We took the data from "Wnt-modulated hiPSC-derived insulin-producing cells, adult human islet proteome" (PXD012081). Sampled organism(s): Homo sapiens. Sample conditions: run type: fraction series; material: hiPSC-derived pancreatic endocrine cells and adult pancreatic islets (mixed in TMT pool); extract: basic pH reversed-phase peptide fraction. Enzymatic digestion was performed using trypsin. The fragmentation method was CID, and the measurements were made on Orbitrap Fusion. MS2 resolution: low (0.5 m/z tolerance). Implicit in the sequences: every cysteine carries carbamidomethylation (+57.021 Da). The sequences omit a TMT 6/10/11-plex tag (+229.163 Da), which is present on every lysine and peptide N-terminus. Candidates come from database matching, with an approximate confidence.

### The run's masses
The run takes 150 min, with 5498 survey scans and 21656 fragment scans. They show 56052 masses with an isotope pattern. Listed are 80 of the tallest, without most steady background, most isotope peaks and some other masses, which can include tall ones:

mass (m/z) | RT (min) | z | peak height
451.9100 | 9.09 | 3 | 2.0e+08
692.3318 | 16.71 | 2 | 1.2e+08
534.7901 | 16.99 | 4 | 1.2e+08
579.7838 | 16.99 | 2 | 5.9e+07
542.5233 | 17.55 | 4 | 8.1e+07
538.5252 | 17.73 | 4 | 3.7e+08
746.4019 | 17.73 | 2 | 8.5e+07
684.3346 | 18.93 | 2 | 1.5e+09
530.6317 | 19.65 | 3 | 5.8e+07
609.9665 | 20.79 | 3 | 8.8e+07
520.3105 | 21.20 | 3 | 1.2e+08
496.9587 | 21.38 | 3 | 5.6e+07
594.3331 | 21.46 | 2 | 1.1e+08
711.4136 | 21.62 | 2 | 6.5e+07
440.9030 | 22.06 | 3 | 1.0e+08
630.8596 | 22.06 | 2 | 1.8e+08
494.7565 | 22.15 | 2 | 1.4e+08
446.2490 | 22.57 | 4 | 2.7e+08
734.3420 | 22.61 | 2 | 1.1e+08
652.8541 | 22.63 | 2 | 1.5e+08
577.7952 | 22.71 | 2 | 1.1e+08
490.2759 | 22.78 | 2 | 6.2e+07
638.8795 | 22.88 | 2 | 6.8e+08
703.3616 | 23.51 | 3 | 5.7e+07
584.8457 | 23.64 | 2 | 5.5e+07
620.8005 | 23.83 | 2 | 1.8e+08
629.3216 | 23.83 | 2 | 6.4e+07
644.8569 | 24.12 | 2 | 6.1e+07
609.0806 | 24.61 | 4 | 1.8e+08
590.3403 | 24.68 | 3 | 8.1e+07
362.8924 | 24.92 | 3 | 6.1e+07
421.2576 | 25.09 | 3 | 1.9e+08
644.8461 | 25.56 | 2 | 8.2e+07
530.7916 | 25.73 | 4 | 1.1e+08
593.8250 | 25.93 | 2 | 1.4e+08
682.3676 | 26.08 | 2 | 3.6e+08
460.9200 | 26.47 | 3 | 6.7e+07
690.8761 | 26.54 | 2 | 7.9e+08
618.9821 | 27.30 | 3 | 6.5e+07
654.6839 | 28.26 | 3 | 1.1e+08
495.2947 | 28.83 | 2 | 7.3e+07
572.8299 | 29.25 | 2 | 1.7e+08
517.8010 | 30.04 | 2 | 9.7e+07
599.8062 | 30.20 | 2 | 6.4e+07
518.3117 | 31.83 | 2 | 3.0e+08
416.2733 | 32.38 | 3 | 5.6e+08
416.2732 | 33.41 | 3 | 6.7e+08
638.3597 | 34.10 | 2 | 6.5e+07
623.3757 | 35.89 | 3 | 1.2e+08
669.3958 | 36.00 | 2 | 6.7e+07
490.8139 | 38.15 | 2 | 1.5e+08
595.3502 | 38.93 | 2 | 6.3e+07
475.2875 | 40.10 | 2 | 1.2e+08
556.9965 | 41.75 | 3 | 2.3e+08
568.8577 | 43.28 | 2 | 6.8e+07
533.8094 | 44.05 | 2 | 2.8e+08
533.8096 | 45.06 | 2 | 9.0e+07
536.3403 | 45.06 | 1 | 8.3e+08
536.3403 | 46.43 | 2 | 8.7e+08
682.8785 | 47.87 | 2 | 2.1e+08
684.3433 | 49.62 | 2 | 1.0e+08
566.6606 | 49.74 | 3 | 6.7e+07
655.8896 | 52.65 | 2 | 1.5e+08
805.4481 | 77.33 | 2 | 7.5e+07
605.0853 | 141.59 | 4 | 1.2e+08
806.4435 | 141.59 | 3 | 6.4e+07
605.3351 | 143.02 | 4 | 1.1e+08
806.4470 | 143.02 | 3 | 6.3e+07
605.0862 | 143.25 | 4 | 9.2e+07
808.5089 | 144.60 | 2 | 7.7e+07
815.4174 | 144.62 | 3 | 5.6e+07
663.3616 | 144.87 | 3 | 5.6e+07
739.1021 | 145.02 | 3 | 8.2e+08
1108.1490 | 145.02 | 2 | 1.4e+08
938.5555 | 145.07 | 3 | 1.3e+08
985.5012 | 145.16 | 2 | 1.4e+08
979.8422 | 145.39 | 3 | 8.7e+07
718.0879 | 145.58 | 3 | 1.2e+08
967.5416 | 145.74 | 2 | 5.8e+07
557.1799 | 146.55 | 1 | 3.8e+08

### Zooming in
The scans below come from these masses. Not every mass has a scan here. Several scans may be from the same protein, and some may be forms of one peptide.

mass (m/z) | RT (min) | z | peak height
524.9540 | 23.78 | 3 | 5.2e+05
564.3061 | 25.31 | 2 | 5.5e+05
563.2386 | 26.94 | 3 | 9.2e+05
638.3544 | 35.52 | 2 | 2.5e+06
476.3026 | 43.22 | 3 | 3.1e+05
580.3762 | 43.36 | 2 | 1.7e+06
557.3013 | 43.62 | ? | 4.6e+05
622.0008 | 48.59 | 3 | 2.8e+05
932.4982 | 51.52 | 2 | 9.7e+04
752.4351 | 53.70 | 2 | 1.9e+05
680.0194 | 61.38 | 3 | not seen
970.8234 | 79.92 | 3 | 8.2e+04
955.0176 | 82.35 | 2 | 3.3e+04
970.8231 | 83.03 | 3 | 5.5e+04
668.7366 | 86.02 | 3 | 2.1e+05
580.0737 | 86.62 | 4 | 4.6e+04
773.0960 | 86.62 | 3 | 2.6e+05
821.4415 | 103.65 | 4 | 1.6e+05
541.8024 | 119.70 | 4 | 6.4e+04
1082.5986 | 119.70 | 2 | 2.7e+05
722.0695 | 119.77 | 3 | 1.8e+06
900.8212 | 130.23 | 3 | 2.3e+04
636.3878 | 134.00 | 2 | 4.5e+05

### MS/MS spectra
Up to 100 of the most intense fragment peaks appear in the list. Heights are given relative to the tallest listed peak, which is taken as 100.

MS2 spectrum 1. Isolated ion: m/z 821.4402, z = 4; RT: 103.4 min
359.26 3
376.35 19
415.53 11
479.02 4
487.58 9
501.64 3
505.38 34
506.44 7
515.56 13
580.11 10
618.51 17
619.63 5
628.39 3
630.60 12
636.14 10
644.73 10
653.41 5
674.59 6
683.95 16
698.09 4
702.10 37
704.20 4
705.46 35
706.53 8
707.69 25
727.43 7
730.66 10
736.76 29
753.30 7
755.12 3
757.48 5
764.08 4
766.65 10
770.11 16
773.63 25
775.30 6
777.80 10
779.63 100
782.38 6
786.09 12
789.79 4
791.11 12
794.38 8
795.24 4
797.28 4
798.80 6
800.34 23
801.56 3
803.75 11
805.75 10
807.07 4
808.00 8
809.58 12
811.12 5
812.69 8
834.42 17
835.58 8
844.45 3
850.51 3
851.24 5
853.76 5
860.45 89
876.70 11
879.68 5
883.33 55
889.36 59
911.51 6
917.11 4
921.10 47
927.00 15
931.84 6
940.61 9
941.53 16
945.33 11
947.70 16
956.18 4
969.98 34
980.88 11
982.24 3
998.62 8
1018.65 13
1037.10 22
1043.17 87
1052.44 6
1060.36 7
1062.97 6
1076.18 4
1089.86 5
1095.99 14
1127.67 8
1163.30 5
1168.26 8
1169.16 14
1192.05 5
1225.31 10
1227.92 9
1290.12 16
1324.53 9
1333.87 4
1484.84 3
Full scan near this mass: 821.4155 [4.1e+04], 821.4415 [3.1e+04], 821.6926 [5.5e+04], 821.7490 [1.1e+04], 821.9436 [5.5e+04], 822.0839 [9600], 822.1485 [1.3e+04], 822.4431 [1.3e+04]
Labelled peaks:
m/z 376.35: y1
m/z 505.38: y2
m/z 618.51: y3
m/z 705.46: y4
m/z 834.42: y5
m/z 947.70: y6
m/z 698.09: y10 2+
m/z 876.70: y11 2+
m/z 998.62: y13 2+
m/z 1127.67: y15 2+
m/z 1192.05: y16 2+
m/z 1227.92: y17 2+
m/z 415.53: b3 2+
m/z 515.56: b5 2+
m/z 580.11: b6 2+
m/z 702.10: b8 2+
m/z 766.65: b9 2+
m/z 945.33: b10 2+
m/z 630.60: b10 3+
m/z 683.95: b11 3+
m/z 707.69: b12 3+
m/z 736.76: b13 3+
m/z 779.63: b14 3+
m/z 1225.31: b15 2+
m/z 1290.12: b16 2+
m/z 860.45: b16 3+
m/z 889.36: b17 3+
m/z 927.00: b18 3+
m/z 969.98: b19 3+
m/z 506.44: y2 isotope
m/z 619.63: y3 isotope
m/z 706.53: y4 isotope
m/z 835.58: y5 isotope
Ranking:
1. IKEAEEEDEKCASELESLEK | 99%
Source protein: Kinetochore protein NDC80 homolog (NDC80, O14777)

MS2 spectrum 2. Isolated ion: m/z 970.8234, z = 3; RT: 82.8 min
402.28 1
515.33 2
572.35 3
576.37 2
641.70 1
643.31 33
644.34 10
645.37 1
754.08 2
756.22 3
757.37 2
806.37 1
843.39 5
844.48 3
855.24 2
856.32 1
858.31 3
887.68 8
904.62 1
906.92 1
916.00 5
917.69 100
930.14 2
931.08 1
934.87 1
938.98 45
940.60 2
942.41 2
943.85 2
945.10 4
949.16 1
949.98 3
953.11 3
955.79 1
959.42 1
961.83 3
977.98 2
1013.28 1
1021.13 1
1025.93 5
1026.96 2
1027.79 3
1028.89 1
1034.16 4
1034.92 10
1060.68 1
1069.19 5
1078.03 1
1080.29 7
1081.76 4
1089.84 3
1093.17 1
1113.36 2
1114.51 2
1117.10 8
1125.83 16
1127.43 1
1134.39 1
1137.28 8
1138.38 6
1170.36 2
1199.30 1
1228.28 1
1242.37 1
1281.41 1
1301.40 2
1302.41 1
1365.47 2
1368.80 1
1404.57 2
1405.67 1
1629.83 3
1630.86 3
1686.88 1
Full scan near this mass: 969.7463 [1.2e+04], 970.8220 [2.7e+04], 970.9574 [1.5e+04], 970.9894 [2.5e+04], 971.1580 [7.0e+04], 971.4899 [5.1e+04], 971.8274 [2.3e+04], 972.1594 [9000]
Labelled peaks:
m/z 643.31: y6
m/z 756.22: y7
m/z 843.39: y8
m/z 754.08: y15 2+
m/z 887.68: y18 2+
m/z 916.00: y19 2+
m/z 1170.36: y24 2+
m/z 515.33: b3
m/z 572.35: b4
m/z 855.24: b7
m/z 1629.83: b15
m/z 977.98: b19 2+
m/z 1034.92: b20 2+
m/z 1069.19: b21-H2O 2+
m/z 1125.83: b22-H2O 2+
m/z 644.34: y6 isotope
m/z 757.37: y7 isotope
m/z 844.48: y8 isotope
m/z 856.32: b7 isotope
m/z 1630.86: b15 isotope
Ranking:
1. GDIGP(ox)P(ox)GPQGPP(ox)GPQGPNGLSIPGEQGR | 60%
2. GDIGPP(ox)GP(ox)QGPP(ox)GPQGPNGLSIPGEQGR | 5%
The peaks do not settle the modification site.
Source protein: Collagen alpha-1(XII) chain (COL12A1, Q99715), if the peptide is right

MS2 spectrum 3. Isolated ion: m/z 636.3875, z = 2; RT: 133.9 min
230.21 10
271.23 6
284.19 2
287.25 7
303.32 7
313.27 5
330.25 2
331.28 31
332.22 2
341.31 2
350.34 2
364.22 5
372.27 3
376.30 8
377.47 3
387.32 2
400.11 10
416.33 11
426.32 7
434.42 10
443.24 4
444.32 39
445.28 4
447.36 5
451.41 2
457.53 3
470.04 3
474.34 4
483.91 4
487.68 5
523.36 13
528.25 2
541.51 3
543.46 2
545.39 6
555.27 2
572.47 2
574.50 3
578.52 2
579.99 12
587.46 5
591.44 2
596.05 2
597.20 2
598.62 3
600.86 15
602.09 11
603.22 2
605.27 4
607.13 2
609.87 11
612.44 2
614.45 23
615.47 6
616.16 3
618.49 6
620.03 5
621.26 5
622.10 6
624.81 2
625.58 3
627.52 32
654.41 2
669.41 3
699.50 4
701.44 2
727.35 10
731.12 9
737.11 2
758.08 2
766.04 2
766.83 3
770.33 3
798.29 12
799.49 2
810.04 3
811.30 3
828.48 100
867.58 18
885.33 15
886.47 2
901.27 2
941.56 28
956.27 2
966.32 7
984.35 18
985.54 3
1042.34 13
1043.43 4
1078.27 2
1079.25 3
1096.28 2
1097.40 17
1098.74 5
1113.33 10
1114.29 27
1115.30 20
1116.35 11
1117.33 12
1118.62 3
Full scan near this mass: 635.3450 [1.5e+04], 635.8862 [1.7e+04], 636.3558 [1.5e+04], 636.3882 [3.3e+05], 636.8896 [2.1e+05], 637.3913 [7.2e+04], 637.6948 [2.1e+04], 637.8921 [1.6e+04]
Labelled peaks:
m/z 474.34: y4
m/z 545.39: y5
m/z 731.12: y6
m/z 828.48: y7
m/z 941.56: y8
m/z 331.28: b1
m/z 444.32: b2
m/z 727.35: b4
m/z 798.29: b5
m/z 885.33: b6
m/z 984.35: b7
m/z 1097.40: b8
m/z 811.30: y7-NH3
m/z 426.32: b2-H2O
m/z 523.36: b3-H2O
m/z 416.33: a2
m/z 627.52: precursor-H2O 2+
m/z 445.28: b2 isotope
m/z 886.47: b6 isotope
m/z 985.54: b7 isotope
Ranking:
1. TLPWASVLR | 99%
Source protein: TBC1 domain family member 10B (TBC1D10B, Q4KMP7)

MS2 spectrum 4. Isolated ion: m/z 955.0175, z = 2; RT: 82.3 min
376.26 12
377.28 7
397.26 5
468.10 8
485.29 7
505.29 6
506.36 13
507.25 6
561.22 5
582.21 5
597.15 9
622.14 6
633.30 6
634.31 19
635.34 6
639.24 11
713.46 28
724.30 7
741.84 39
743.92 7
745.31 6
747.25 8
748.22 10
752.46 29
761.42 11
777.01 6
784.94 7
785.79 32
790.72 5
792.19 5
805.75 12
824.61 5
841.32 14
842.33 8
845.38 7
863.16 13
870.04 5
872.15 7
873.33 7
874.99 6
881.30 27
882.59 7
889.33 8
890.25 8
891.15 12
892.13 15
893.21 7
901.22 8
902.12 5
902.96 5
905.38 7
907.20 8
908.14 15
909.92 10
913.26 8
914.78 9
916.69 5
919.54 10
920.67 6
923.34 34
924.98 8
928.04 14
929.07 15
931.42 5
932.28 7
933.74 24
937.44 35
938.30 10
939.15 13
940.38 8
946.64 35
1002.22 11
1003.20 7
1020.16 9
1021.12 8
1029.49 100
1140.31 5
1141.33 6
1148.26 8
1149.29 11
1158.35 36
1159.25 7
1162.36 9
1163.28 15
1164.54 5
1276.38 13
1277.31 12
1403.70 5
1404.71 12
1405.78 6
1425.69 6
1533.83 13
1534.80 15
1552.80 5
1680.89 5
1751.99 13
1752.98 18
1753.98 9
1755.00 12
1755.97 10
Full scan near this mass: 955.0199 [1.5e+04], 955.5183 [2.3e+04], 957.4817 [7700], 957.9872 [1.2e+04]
Labelled peaks:
m/z 376.26: y1
m/z 505.29: y2
m/z 633.30: y3
m/z 761.42: y4
m/z 1162.36: y7
m/z 1403.70: y9
m/z 506.36: b2
m/z 634.31: b3
m/z 747.25: b4
m/z 1404.71: b9
m/z 1533.83: b10
m/z 889.33: y5 or b5-H2O
m/z 635.34: b3 isotope
m/z 1405.78: b9 isotope
Ranking:
1. FEQLCLQQQEK | 99%
Source protein: Microtubule-actin cross-linking factor 1, isoforms 1/2/3/4/5 (MACF1, Q9UPN3)

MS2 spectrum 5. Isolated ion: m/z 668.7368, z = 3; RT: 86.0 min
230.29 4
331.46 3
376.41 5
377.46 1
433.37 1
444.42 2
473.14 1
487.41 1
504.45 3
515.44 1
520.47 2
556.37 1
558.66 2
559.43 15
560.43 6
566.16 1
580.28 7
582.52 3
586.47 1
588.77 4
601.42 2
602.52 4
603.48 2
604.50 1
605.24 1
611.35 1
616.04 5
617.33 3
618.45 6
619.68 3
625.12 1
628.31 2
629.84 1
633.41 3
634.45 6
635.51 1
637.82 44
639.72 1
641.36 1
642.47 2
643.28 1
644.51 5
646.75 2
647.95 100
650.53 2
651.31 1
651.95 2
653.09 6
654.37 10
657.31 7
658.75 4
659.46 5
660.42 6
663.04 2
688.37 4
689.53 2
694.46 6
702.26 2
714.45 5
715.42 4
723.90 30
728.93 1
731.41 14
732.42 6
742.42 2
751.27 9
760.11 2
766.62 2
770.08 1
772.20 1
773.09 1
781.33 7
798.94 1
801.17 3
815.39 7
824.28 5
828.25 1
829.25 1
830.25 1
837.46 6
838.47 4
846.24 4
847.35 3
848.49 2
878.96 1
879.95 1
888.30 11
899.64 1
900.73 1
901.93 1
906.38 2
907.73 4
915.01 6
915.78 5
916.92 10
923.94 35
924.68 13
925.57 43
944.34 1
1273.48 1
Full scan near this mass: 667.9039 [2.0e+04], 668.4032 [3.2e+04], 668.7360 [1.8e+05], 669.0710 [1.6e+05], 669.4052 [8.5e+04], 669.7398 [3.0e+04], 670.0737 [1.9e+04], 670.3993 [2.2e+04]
Labelled peaks:
m/z 376.41: y1
m/z 504.45: y2
m/z 618.45: y3
m/z 731.41: y4
m/z 602.52: y6 2+
m/z 723.90: y8 2+
m/z 837.46: y10 2+
m/z 331.46: b1
m/z 559.43: b3
m/z 688.37: b4
m/z 637.82: b7 2+
m/z 751.27: b9 2+
m/z 377.46: y1 isotope
m/z 560.43: b3 isotope
m/z 732.42: y4 isotope
Ranking:
1. TIDELKDLNQK | 99%
Source protein: Kinesin heavy chain isoform 5A (KIF5A, Q12840)

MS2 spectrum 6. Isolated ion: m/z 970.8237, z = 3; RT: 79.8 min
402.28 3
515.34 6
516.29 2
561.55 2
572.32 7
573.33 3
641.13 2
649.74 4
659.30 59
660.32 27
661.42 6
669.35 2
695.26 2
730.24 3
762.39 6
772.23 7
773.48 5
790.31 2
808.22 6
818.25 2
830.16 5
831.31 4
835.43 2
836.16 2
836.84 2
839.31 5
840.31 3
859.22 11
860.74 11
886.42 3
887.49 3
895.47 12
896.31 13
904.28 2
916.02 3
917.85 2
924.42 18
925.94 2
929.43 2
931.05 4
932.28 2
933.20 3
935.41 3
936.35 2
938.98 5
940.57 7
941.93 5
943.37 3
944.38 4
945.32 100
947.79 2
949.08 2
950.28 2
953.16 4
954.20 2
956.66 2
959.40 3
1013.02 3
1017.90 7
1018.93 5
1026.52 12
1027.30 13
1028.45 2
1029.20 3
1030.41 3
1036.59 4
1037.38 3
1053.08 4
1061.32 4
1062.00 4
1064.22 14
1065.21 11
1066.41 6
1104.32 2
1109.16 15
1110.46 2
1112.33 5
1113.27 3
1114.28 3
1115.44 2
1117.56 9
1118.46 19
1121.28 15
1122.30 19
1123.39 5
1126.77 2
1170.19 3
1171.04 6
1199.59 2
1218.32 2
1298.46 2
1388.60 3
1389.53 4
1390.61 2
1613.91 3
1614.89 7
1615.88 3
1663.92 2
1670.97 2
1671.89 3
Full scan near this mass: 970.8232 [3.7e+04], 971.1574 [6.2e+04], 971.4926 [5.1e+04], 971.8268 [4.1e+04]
Labelled peaks:
m/z 659.30: y6
m/z 772.23: y7
m/z 859.22: y8
m/z 790.31: y16 2+
m/z 895.47: y18 2+
m/z 924.42: y19 2+
m/z 669.35: b5
m/z 839.31: b7
m/z 1064.22: b9
m/z 1388.60: b13
m/z 1026.52: b20 2+
m/z 1027.30: y21-H2O 2+
m/z 1117.56: b22-H2O 2+
m/z 1121.28: b10 or y23 2+
m/z 660.32: y6 isotope
m/z 840.31: b7 isotope
Ranking:
1. GDIGPP(ox)GPQGPP(ox)GPQGPNGLSIP(ox)GEQGR | 70%
Source protein: Collagen alpha-1(XII) chain (COL12A1, Q99715), if the peptide is right

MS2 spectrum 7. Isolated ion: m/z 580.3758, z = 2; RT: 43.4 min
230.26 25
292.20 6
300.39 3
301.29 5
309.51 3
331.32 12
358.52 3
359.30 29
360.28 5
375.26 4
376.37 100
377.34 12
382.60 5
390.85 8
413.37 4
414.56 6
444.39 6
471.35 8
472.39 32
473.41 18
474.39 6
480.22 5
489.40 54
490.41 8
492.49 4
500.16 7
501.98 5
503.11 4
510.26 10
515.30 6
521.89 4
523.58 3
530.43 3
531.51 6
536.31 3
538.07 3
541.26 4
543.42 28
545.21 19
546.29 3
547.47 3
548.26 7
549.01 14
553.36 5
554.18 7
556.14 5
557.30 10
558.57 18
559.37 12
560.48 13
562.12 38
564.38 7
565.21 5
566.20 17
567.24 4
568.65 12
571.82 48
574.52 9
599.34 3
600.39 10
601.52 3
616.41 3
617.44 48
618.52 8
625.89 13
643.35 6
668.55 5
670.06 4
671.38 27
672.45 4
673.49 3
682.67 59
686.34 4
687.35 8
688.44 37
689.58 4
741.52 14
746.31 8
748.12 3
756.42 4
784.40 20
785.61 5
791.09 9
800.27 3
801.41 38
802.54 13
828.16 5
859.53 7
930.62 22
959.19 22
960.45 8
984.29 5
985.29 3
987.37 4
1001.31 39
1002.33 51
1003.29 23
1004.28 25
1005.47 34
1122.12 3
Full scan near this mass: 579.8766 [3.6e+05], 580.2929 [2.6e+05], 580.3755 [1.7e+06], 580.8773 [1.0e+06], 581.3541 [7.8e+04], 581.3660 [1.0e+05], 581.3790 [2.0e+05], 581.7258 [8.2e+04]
Labelled peaks:
m/z 376.37: y1
m/z 489.40: y2
m/z 560.48: y3
m/z 617.44: y4
m/z 859.53: y6
m/z 301.29: b1
m/z 543.42: b3
m/z 600.39: b4
m/z 671.38: b5
m/z 784.40: b6
m/z 359.30: y1-NH3
m/z 471.35: y2-H2O
m/z 472.39: y2-NH3
m/z 515.30: a3
m/z 571.82: precursor-H2O 2+
m/z 360.28: y1-NH3 isotope
m/z 377.34: y1 isotope
m/z 490.41: y2 isotope
m/z 601.52: b4 isotope
m/z 618.52: y4 isotope
m/z 672.45: b5 isotope
Ranking:
1. ALEGALK | 98%
Source protein: Kinesin heavy chain isoform 5A (KIF5A, Q12840)

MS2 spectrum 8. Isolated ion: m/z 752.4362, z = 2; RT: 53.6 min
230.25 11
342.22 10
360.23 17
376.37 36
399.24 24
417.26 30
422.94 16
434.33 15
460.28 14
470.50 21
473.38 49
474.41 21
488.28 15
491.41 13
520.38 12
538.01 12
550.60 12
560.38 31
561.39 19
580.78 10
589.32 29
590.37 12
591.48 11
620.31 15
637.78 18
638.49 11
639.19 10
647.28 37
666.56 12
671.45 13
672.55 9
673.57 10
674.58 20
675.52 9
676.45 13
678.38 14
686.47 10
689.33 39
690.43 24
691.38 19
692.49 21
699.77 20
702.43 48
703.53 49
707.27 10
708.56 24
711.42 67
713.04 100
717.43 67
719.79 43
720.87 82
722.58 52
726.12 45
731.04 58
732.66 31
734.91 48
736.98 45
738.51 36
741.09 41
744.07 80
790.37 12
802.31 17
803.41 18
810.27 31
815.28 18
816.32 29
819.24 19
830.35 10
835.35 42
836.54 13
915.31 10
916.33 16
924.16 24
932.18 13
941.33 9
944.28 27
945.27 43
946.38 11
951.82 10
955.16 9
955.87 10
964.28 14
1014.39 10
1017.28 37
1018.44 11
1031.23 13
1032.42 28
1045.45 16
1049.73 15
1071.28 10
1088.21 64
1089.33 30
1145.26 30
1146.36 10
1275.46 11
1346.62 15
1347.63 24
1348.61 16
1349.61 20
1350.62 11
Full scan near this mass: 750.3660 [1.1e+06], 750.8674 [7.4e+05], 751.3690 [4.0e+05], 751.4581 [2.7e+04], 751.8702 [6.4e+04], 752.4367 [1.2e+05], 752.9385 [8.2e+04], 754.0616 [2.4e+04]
Labelled peaks:
m/z 376.37: y1
m/z 473.38: y2
m/z 560.38: y3
m/z 689.33: y4
m/z 460.28: b2
m/z 589.32: b3
m/z 702.43: b4
m/z 671.45: y4-H2O
m/z 474.41: y2 isotope
m/z 590.37: b3 isotope
Ranking:
1. TEELIESPK | 90%
Source protein: Protein SCAF11 (SCAF11, Q99590)

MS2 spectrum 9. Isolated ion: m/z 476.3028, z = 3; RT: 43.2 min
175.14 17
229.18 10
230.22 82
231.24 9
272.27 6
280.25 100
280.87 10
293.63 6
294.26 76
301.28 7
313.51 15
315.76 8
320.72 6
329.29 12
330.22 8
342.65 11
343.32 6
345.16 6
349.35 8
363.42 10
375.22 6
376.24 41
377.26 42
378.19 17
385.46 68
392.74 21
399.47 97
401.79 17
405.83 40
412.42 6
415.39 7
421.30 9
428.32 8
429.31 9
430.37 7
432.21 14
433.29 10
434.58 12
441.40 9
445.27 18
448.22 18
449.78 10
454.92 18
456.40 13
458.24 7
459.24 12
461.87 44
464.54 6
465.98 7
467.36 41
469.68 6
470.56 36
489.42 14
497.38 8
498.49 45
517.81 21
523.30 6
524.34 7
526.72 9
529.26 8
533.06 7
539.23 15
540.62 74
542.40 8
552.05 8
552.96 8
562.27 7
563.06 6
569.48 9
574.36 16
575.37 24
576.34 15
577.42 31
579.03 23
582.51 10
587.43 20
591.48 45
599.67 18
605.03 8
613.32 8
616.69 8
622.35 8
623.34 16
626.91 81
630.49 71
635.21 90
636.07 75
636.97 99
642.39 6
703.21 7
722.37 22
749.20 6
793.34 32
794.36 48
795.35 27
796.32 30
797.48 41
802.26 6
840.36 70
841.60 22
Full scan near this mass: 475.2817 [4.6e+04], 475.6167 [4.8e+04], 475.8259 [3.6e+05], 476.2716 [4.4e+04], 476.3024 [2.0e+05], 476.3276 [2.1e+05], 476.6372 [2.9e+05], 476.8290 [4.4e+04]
Labelled peaks:
m/z 175.14: y1
m/z 432.21: y3
m/z 315.76: y5 2+
m/z 840.36: y7
m/z 587.43: b1
m/z 294.26: b1 2+
m/z 342.65: b2 2+
m/z 797.48: b3
m/z 399.47: b3 2+
m/z 498.49: b5 2+
m/z 591.48: b6 2+
m/z 626.91: b7 2+
m/z 470.56: precursor-H2O 3+
Ranking:
1. KPIPTWAR | 99%
Source protein: Inner centromere protein (INCENP, Q9NQS7)

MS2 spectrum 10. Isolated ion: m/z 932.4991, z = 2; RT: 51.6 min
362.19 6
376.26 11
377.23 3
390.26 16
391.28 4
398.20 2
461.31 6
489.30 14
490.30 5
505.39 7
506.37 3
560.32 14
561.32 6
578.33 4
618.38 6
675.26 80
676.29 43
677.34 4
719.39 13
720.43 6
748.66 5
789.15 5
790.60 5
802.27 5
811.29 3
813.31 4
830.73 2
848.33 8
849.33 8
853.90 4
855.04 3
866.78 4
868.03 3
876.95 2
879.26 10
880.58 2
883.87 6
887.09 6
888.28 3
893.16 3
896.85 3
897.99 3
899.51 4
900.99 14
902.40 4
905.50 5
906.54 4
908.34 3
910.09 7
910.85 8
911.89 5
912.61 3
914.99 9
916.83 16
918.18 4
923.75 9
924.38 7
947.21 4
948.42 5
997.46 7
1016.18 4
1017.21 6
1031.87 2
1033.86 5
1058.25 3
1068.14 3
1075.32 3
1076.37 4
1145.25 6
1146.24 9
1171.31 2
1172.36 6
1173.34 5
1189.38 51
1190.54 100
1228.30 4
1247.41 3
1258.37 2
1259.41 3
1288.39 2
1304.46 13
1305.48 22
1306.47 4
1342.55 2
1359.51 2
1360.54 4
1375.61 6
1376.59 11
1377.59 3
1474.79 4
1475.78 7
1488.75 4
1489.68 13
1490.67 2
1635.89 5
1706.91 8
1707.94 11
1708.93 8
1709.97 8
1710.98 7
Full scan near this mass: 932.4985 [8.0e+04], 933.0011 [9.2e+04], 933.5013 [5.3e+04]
Labelled peaks:
m/z 376.26: y1
m/z 505.39: y2
m/z 618.38: y3
m/z 719.39: y4
m/z 848.33: y5
m/z 1189.38: y8
m/z 1304.46: y9
m/z 1375.61: y10
m/z 1474.79: y11
m/z 390.26: b1
m/z 489.30: b2
m/z 560.32: b3
m/z 675.26: b4
m/z 1359.51: b10
m/z 1488.75: b11
m/z 899.51: b6-H2O
m/z 1342.55: b10-NH3
m/z 362.19: a1
m/z 461.31: a2
m/z 923.75: precursor-H2O 2+
m/z 377.23: y1 isotope
m/z 391.28: b1 isotope
m/z 490.30: b2 isotope
m/z 506.37: y2 isotope
m/z 561.32: b3 isotope
m/z 676.29: b4 isotope
m/z 720.43: y4 isotope
Ranking:
1. CVAN(deam)NQVETLEK | 95%
Source protein: Leucine-rich PPR motif-containing protein, mitochondrial (LRPPRC, P42704)

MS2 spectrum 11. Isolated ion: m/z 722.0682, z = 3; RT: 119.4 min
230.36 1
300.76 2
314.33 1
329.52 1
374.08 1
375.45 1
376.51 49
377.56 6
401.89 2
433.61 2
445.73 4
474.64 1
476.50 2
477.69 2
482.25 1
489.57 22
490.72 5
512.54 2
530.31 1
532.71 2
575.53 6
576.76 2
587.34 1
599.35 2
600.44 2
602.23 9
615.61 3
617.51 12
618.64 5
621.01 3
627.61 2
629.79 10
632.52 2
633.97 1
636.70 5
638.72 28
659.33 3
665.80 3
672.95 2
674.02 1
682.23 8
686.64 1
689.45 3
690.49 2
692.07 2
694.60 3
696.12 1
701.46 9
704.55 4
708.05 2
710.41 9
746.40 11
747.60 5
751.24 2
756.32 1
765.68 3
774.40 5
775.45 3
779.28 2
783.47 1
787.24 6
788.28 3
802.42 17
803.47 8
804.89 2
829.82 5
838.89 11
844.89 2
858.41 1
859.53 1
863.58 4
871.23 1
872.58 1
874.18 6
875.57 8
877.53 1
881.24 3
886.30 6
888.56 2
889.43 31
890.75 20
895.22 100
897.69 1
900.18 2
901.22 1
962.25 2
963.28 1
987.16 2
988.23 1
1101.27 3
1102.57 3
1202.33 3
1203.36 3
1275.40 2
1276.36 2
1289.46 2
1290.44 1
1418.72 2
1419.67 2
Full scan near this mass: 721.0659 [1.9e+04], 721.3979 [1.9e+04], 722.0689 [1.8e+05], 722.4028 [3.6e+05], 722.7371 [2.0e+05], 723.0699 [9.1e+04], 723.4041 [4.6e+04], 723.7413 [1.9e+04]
Labelled peaks:
m/z 376.51: y1
m/z 489.57: y2
m/z 617.51: y3
m/z 746.40: y4
m/z 875.57: y5
m/z 638.72: y9 2+
m/z 682.23: y10 2+
m/z 575.53: b3
m/z 689.45: b5
m/z 802.42: b6
m/z 889.43: b7
m/z 602.23: b10 2+
m/z 838.89: b14 2+
m/z 895.22: b15 2+
m/z 629.79: y9-H2O 2+ or y9-NH3 2+
m/z 377.56: y1 isotope
m/z 490.72: y2 isotope
m/z 618.64: y3 isotope
m/z 690.49: b5 isotope
m/z 803.47: b6 isotope
Ranking:
1. VFVGGLSPDTSEEQIK | 99%
Source protein: Heterogeneous nuclear ribonucleoprotein D-like (HNRNPDL, O14979)

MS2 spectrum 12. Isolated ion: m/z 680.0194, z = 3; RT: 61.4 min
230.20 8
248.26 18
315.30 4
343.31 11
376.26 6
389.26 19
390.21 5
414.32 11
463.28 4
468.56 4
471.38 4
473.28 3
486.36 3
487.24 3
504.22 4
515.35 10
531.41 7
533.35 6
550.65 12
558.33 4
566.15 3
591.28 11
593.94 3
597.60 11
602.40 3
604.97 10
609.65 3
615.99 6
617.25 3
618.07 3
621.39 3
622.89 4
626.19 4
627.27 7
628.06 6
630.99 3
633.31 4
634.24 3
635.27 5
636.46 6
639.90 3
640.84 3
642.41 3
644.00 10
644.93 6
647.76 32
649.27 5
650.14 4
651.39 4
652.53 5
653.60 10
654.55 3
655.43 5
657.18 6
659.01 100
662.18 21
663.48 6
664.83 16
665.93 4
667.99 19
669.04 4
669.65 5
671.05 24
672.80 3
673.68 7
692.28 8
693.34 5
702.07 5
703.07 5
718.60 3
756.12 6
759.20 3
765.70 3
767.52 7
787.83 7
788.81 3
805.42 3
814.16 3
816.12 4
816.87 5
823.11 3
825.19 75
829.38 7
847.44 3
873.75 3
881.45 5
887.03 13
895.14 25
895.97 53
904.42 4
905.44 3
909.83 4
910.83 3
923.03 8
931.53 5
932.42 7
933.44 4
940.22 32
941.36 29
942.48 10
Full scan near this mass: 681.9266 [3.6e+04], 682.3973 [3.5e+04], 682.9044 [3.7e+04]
Labelled peaks: no ion series assigned
Ranking: no reliable match

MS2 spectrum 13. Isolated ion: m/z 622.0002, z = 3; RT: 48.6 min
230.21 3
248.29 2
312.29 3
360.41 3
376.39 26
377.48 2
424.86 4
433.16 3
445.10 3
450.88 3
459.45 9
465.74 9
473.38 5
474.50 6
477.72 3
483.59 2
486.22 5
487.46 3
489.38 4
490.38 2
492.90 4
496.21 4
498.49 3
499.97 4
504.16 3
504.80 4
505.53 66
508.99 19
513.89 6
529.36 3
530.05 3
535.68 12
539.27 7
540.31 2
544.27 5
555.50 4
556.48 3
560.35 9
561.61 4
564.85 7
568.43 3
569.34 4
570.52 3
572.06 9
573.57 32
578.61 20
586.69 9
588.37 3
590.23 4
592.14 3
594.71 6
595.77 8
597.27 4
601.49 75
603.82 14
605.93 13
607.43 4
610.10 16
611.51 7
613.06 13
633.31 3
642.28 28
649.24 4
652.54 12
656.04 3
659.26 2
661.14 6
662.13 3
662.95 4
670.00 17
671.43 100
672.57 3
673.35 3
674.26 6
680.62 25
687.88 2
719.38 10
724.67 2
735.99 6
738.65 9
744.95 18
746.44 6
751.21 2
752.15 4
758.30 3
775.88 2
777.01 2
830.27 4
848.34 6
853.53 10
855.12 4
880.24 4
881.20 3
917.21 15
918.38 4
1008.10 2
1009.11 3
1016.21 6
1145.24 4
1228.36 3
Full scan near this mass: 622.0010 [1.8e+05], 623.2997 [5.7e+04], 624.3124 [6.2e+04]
Same neutral mass as scan 10, at another charge, but 3 min earlier. A modification may sit on another residue here, which would move the fragments between the two sites. Shared peaks include scan 10's b2, b3, y1, y2 and y4.
Labelled peaks:
m/z 376.39: y1
m/z 505.53: y2
m/z 719.38: y4
m/z 595.77: y8 2+
m/z 489.38: b2
m/z 560.35: b3
m/z 674.26: b4
m/z 459.45: b6 2+
m/z 508.99: b7 2+
m/z 573.57: b8 2+
m/z 680.62: b10 2+
m/z 744.95: b11 2+
m/z 601.49: y3-NH3
m/z 671.43: b10-H2O 2+
m/z 377.48: y1 isotope
Ranking:
1. CVANN(deam)QVETLEK | 65%
2. CVANNQ(deam)VETLEK | 30%
The peaks do not settle the modification site.
Source protein: Leucine-rich PPR motif-containing protein, mitochondrial (LRPPRC, P42704)

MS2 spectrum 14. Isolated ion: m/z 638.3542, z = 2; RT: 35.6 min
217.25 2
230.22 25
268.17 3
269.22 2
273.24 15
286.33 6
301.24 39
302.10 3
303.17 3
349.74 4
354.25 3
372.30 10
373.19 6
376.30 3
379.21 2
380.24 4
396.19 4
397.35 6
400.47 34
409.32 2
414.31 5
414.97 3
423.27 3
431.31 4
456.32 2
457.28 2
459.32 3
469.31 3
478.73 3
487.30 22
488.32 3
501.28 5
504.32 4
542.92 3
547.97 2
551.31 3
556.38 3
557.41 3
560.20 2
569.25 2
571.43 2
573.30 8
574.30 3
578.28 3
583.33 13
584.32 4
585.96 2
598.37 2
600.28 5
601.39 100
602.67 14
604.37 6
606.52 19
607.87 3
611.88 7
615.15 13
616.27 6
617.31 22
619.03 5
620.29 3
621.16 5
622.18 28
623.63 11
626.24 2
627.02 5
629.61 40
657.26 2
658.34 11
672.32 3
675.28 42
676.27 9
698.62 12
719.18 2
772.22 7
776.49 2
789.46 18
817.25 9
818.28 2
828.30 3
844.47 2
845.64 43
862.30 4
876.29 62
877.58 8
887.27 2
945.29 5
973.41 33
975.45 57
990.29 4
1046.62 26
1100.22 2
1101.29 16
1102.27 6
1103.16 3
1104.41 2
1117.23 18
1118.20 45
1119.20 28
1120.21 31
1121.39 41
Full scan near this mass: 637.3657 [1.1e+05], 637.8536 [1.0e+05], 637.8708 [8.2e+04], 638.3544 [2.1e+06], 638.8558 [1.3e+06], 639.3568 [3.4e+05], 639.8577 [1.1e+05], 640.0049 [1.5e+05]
Labelled peaks:
m/z 431.31: y3
m/z 578.28: y4
m/z 675.28: y5
m/z 789.46: y6
m/z 876.29: y7
m/z 975.45: y8
m/z 301.24: b1
m/z 400.47: b2
m/z 487.30: b3
m/z 601.39: b4
m/z 698.62: b5
m/z 845.64: b6
m/z 973.41: b7
m/z 658.34: y5-NH3
m/z 469.31: b3-H2O
m/z 583.33: b4-H2O
m/z 273.24: a1
m/z 372.30: a2
m/z 459.32: a3
m/z 629.61: precursor-H2O 2+
m/z 676.27: y5 isotope
Ranking:
1. AVSNPFQQR | 99%
Source protein: Protein tweety homolog 1 (TTYH1, Q9H313)

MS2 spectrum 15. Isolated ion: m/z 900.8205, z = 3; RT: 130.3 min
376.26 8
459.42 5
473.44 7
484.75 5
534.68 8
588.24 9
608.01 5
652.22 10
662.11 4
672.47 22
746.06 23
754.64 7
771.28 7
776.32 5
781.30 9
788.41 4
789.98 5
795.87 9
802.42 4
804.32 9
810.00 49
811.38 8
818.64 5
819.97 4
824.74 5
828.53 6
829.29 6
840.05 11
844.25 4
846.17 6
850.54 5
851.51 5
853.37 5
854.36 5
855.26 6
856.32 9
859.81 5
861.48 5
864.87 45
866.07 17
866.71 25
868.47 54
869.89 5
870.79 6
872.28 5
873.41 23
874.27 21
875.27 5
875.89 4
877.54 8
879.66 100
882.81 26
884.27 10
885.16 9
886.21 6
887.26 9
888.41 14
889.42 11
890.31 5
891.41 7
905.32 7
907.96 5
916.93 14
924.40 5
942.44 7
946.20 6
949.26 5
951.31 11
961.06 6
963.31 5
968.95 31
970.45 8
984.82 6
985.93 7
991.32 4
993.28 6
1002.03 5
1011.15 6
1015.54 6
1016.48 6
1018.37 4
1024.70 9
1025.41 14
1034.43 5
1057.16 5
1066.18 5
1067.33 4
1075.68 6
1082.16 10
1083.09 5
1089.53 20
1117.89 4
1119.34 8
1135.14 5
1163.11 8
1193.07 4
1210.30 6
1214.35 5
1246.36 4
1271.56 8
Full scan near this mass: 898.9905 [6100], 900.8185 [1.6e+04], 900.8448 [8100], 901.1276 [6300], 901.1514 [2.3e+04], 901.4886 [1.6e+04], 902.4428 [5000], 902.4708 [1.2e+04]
Labelled peaks:
m/z 376.26: y1
m/z 652.22: y3
m/z 781.30: y4
m/z 868.47: y5
m/z 672.47: b9 2+
m/z 746.06: b10 2+
m/z 810.00: b11 2+
m/z 916.93: b13 2+
m/z 1025.41: b15 2+
m/z 1089.53: b16 2+
m/z 1163.11: b17 2+
m/z 866.71: b12 2+ or y12 2+
Ranking:
1. IRQNVQVFEFQLTSEEM(ox)K | 99%
Source protein: Aldo-keto reductase family 1 member C1 (AKR1C1, Q04828) (or a close relative)

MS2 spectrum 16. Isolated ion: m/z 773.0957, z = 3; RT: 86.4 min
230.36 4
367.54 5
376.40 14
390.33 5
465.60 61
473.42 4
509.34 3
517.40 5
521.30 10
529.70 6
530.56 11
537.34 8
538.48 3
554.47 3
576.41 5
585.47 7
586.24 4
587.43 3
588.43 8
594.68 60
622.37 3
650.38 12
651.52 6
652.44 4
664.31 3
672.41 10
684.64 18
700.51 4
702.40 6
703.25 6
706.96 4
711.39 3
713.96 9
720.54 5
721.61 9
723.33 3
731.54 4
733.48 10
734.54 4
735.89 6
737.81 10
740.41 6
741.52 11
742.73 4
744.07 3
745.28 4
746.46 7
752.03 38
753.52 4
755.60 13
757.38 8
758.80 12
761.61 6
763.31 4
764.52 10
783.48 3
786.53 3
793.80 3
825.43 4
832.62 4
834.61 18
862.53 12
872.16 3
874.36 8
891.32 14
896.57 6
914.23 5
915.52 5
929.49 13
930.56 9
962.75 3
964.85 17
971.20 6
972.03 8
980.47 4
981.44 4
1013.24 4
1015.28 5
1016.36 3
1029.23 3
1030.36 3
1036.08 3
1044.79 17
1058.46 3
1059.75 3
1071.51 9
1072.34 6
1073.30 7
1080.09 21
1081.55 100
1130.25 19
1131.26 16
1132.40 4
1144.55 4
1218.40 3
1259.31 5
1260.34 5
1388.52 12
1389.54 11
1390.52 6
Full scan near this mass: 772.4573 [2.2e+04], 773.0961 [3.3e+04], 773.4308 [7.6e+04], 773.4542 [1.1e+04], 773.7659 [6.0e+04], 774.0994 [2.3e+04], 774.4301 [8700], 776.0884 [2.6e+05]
Labelled peaks:
m/z 733.48: y2
m/z 832.62: y3
m/z 929.49: y4
m/z 465.60: y4 2+
m/z 702.40: y8 2+
m/z 834.61: y10 2+
m/z 891.32: y11 2+
m/z 964.85: y12 2+
m/z 537.34: b2
m/z 650.38: b3
m/z 1130.25: b7
m/z 1388.52: b9
m/z 622.37: a3
m/z 376.40: y1 or b4 2+
m/z 594.68: y6 2+ or y11 3+
m/z 538.48: b2 isotope
m/z 651.52: b3 isotope
m/z 734.54: y2 isotope
m/z 930.56: y4 isotope
m/z 1131.26: b7 isotope
m/z 1389.54: b9 isotope
Ranking:
1. CFITYTDEEPVKK | 99%
Source protein: Heterogeneous nuclear ribonucleoprotein D-like (HNRNPDL, O14979)

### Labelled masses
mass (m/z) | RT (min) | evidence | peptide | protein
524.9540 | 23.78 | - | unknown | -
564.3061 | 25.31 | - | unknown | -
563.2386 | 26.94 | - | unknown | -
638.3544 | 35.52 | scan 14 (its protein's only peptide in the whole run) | AVSNPFQQR | TTYH1 (rests on one peptide)
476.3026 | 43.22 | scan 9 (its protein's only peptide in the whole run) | KPIPTWAR | INCENP (rests on one peptide)
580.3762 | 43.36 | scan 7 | ALEGALK | KIF5A
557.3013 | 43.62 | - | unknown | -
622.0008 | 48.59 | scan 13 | CVANN(deam)QVETLEK (site uncertain) | LRPPRC
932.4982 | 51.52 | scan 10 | CVAN(deam)NQVETLEK | LRPPRC
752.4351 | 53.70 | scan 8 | TEELIESPK | SCAF11
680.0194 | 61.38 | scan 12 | unknown | -
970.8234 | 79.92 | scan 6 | GDIGPP(ox)GPQGPP(ox)GPQGPNGLSIP(ox)GEQGR (uncertain) | COL12A1, if the peptide is right
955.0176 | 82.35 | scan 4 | FEQLCLQQQEK | MACF1
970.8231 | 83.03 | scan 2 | GDIGP(ox)P(ox)GPQGPP(ox)GPQGPNGLSIPGEQGR (uncertain) | COL12A1, if the peptide is right
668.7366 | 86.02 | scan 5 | TIDELKDLNQK | KIF5A
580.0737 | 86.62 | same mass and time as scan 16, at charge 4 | CFITYTDEEPVKK | HNRNPDL
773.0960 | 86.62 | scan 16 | CFITYTDEEPVKK | HNRNPDL
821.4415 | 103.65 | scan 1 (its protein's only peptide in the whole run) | IKEAEEEDEKCASELESLEK | NDC80 (rests on one peptide)
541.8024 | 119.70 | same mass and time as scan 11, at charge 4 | VFVGGLSPDTSEEQIK | HNRNPDL
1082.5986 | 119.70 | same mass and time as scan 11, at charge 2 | VFVGGLSPDTSEEQIK | HNRNPDL
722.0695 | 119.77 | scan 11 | VFVGGLSPDTSEEQIK | HNRNPDL
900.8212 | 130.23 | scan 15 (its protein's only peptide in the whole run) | IRQNVQVFEFQLTSEEM(ox)K | AKR1C1 (or a close relative) (rests on one peptide)
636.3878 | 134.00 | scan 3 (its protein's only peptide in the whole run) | TLPWASVLR | TBC1D10B (rests on one peptide)

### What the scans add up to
- Scans 5 and 7: 2 peptides of Kinesin heavy chain isoform 5A (KIF5A, Q12840). These scans cover residues 727-737 and 874-880 of its 1032 residues.
- Scans 11 and 16: 2 peptides of Heterogeneous nuclear ribonucleoprotein D-like (HNRNPDL, O14979). These scans cover residues 235-250 and 277-289 of its 420 residues.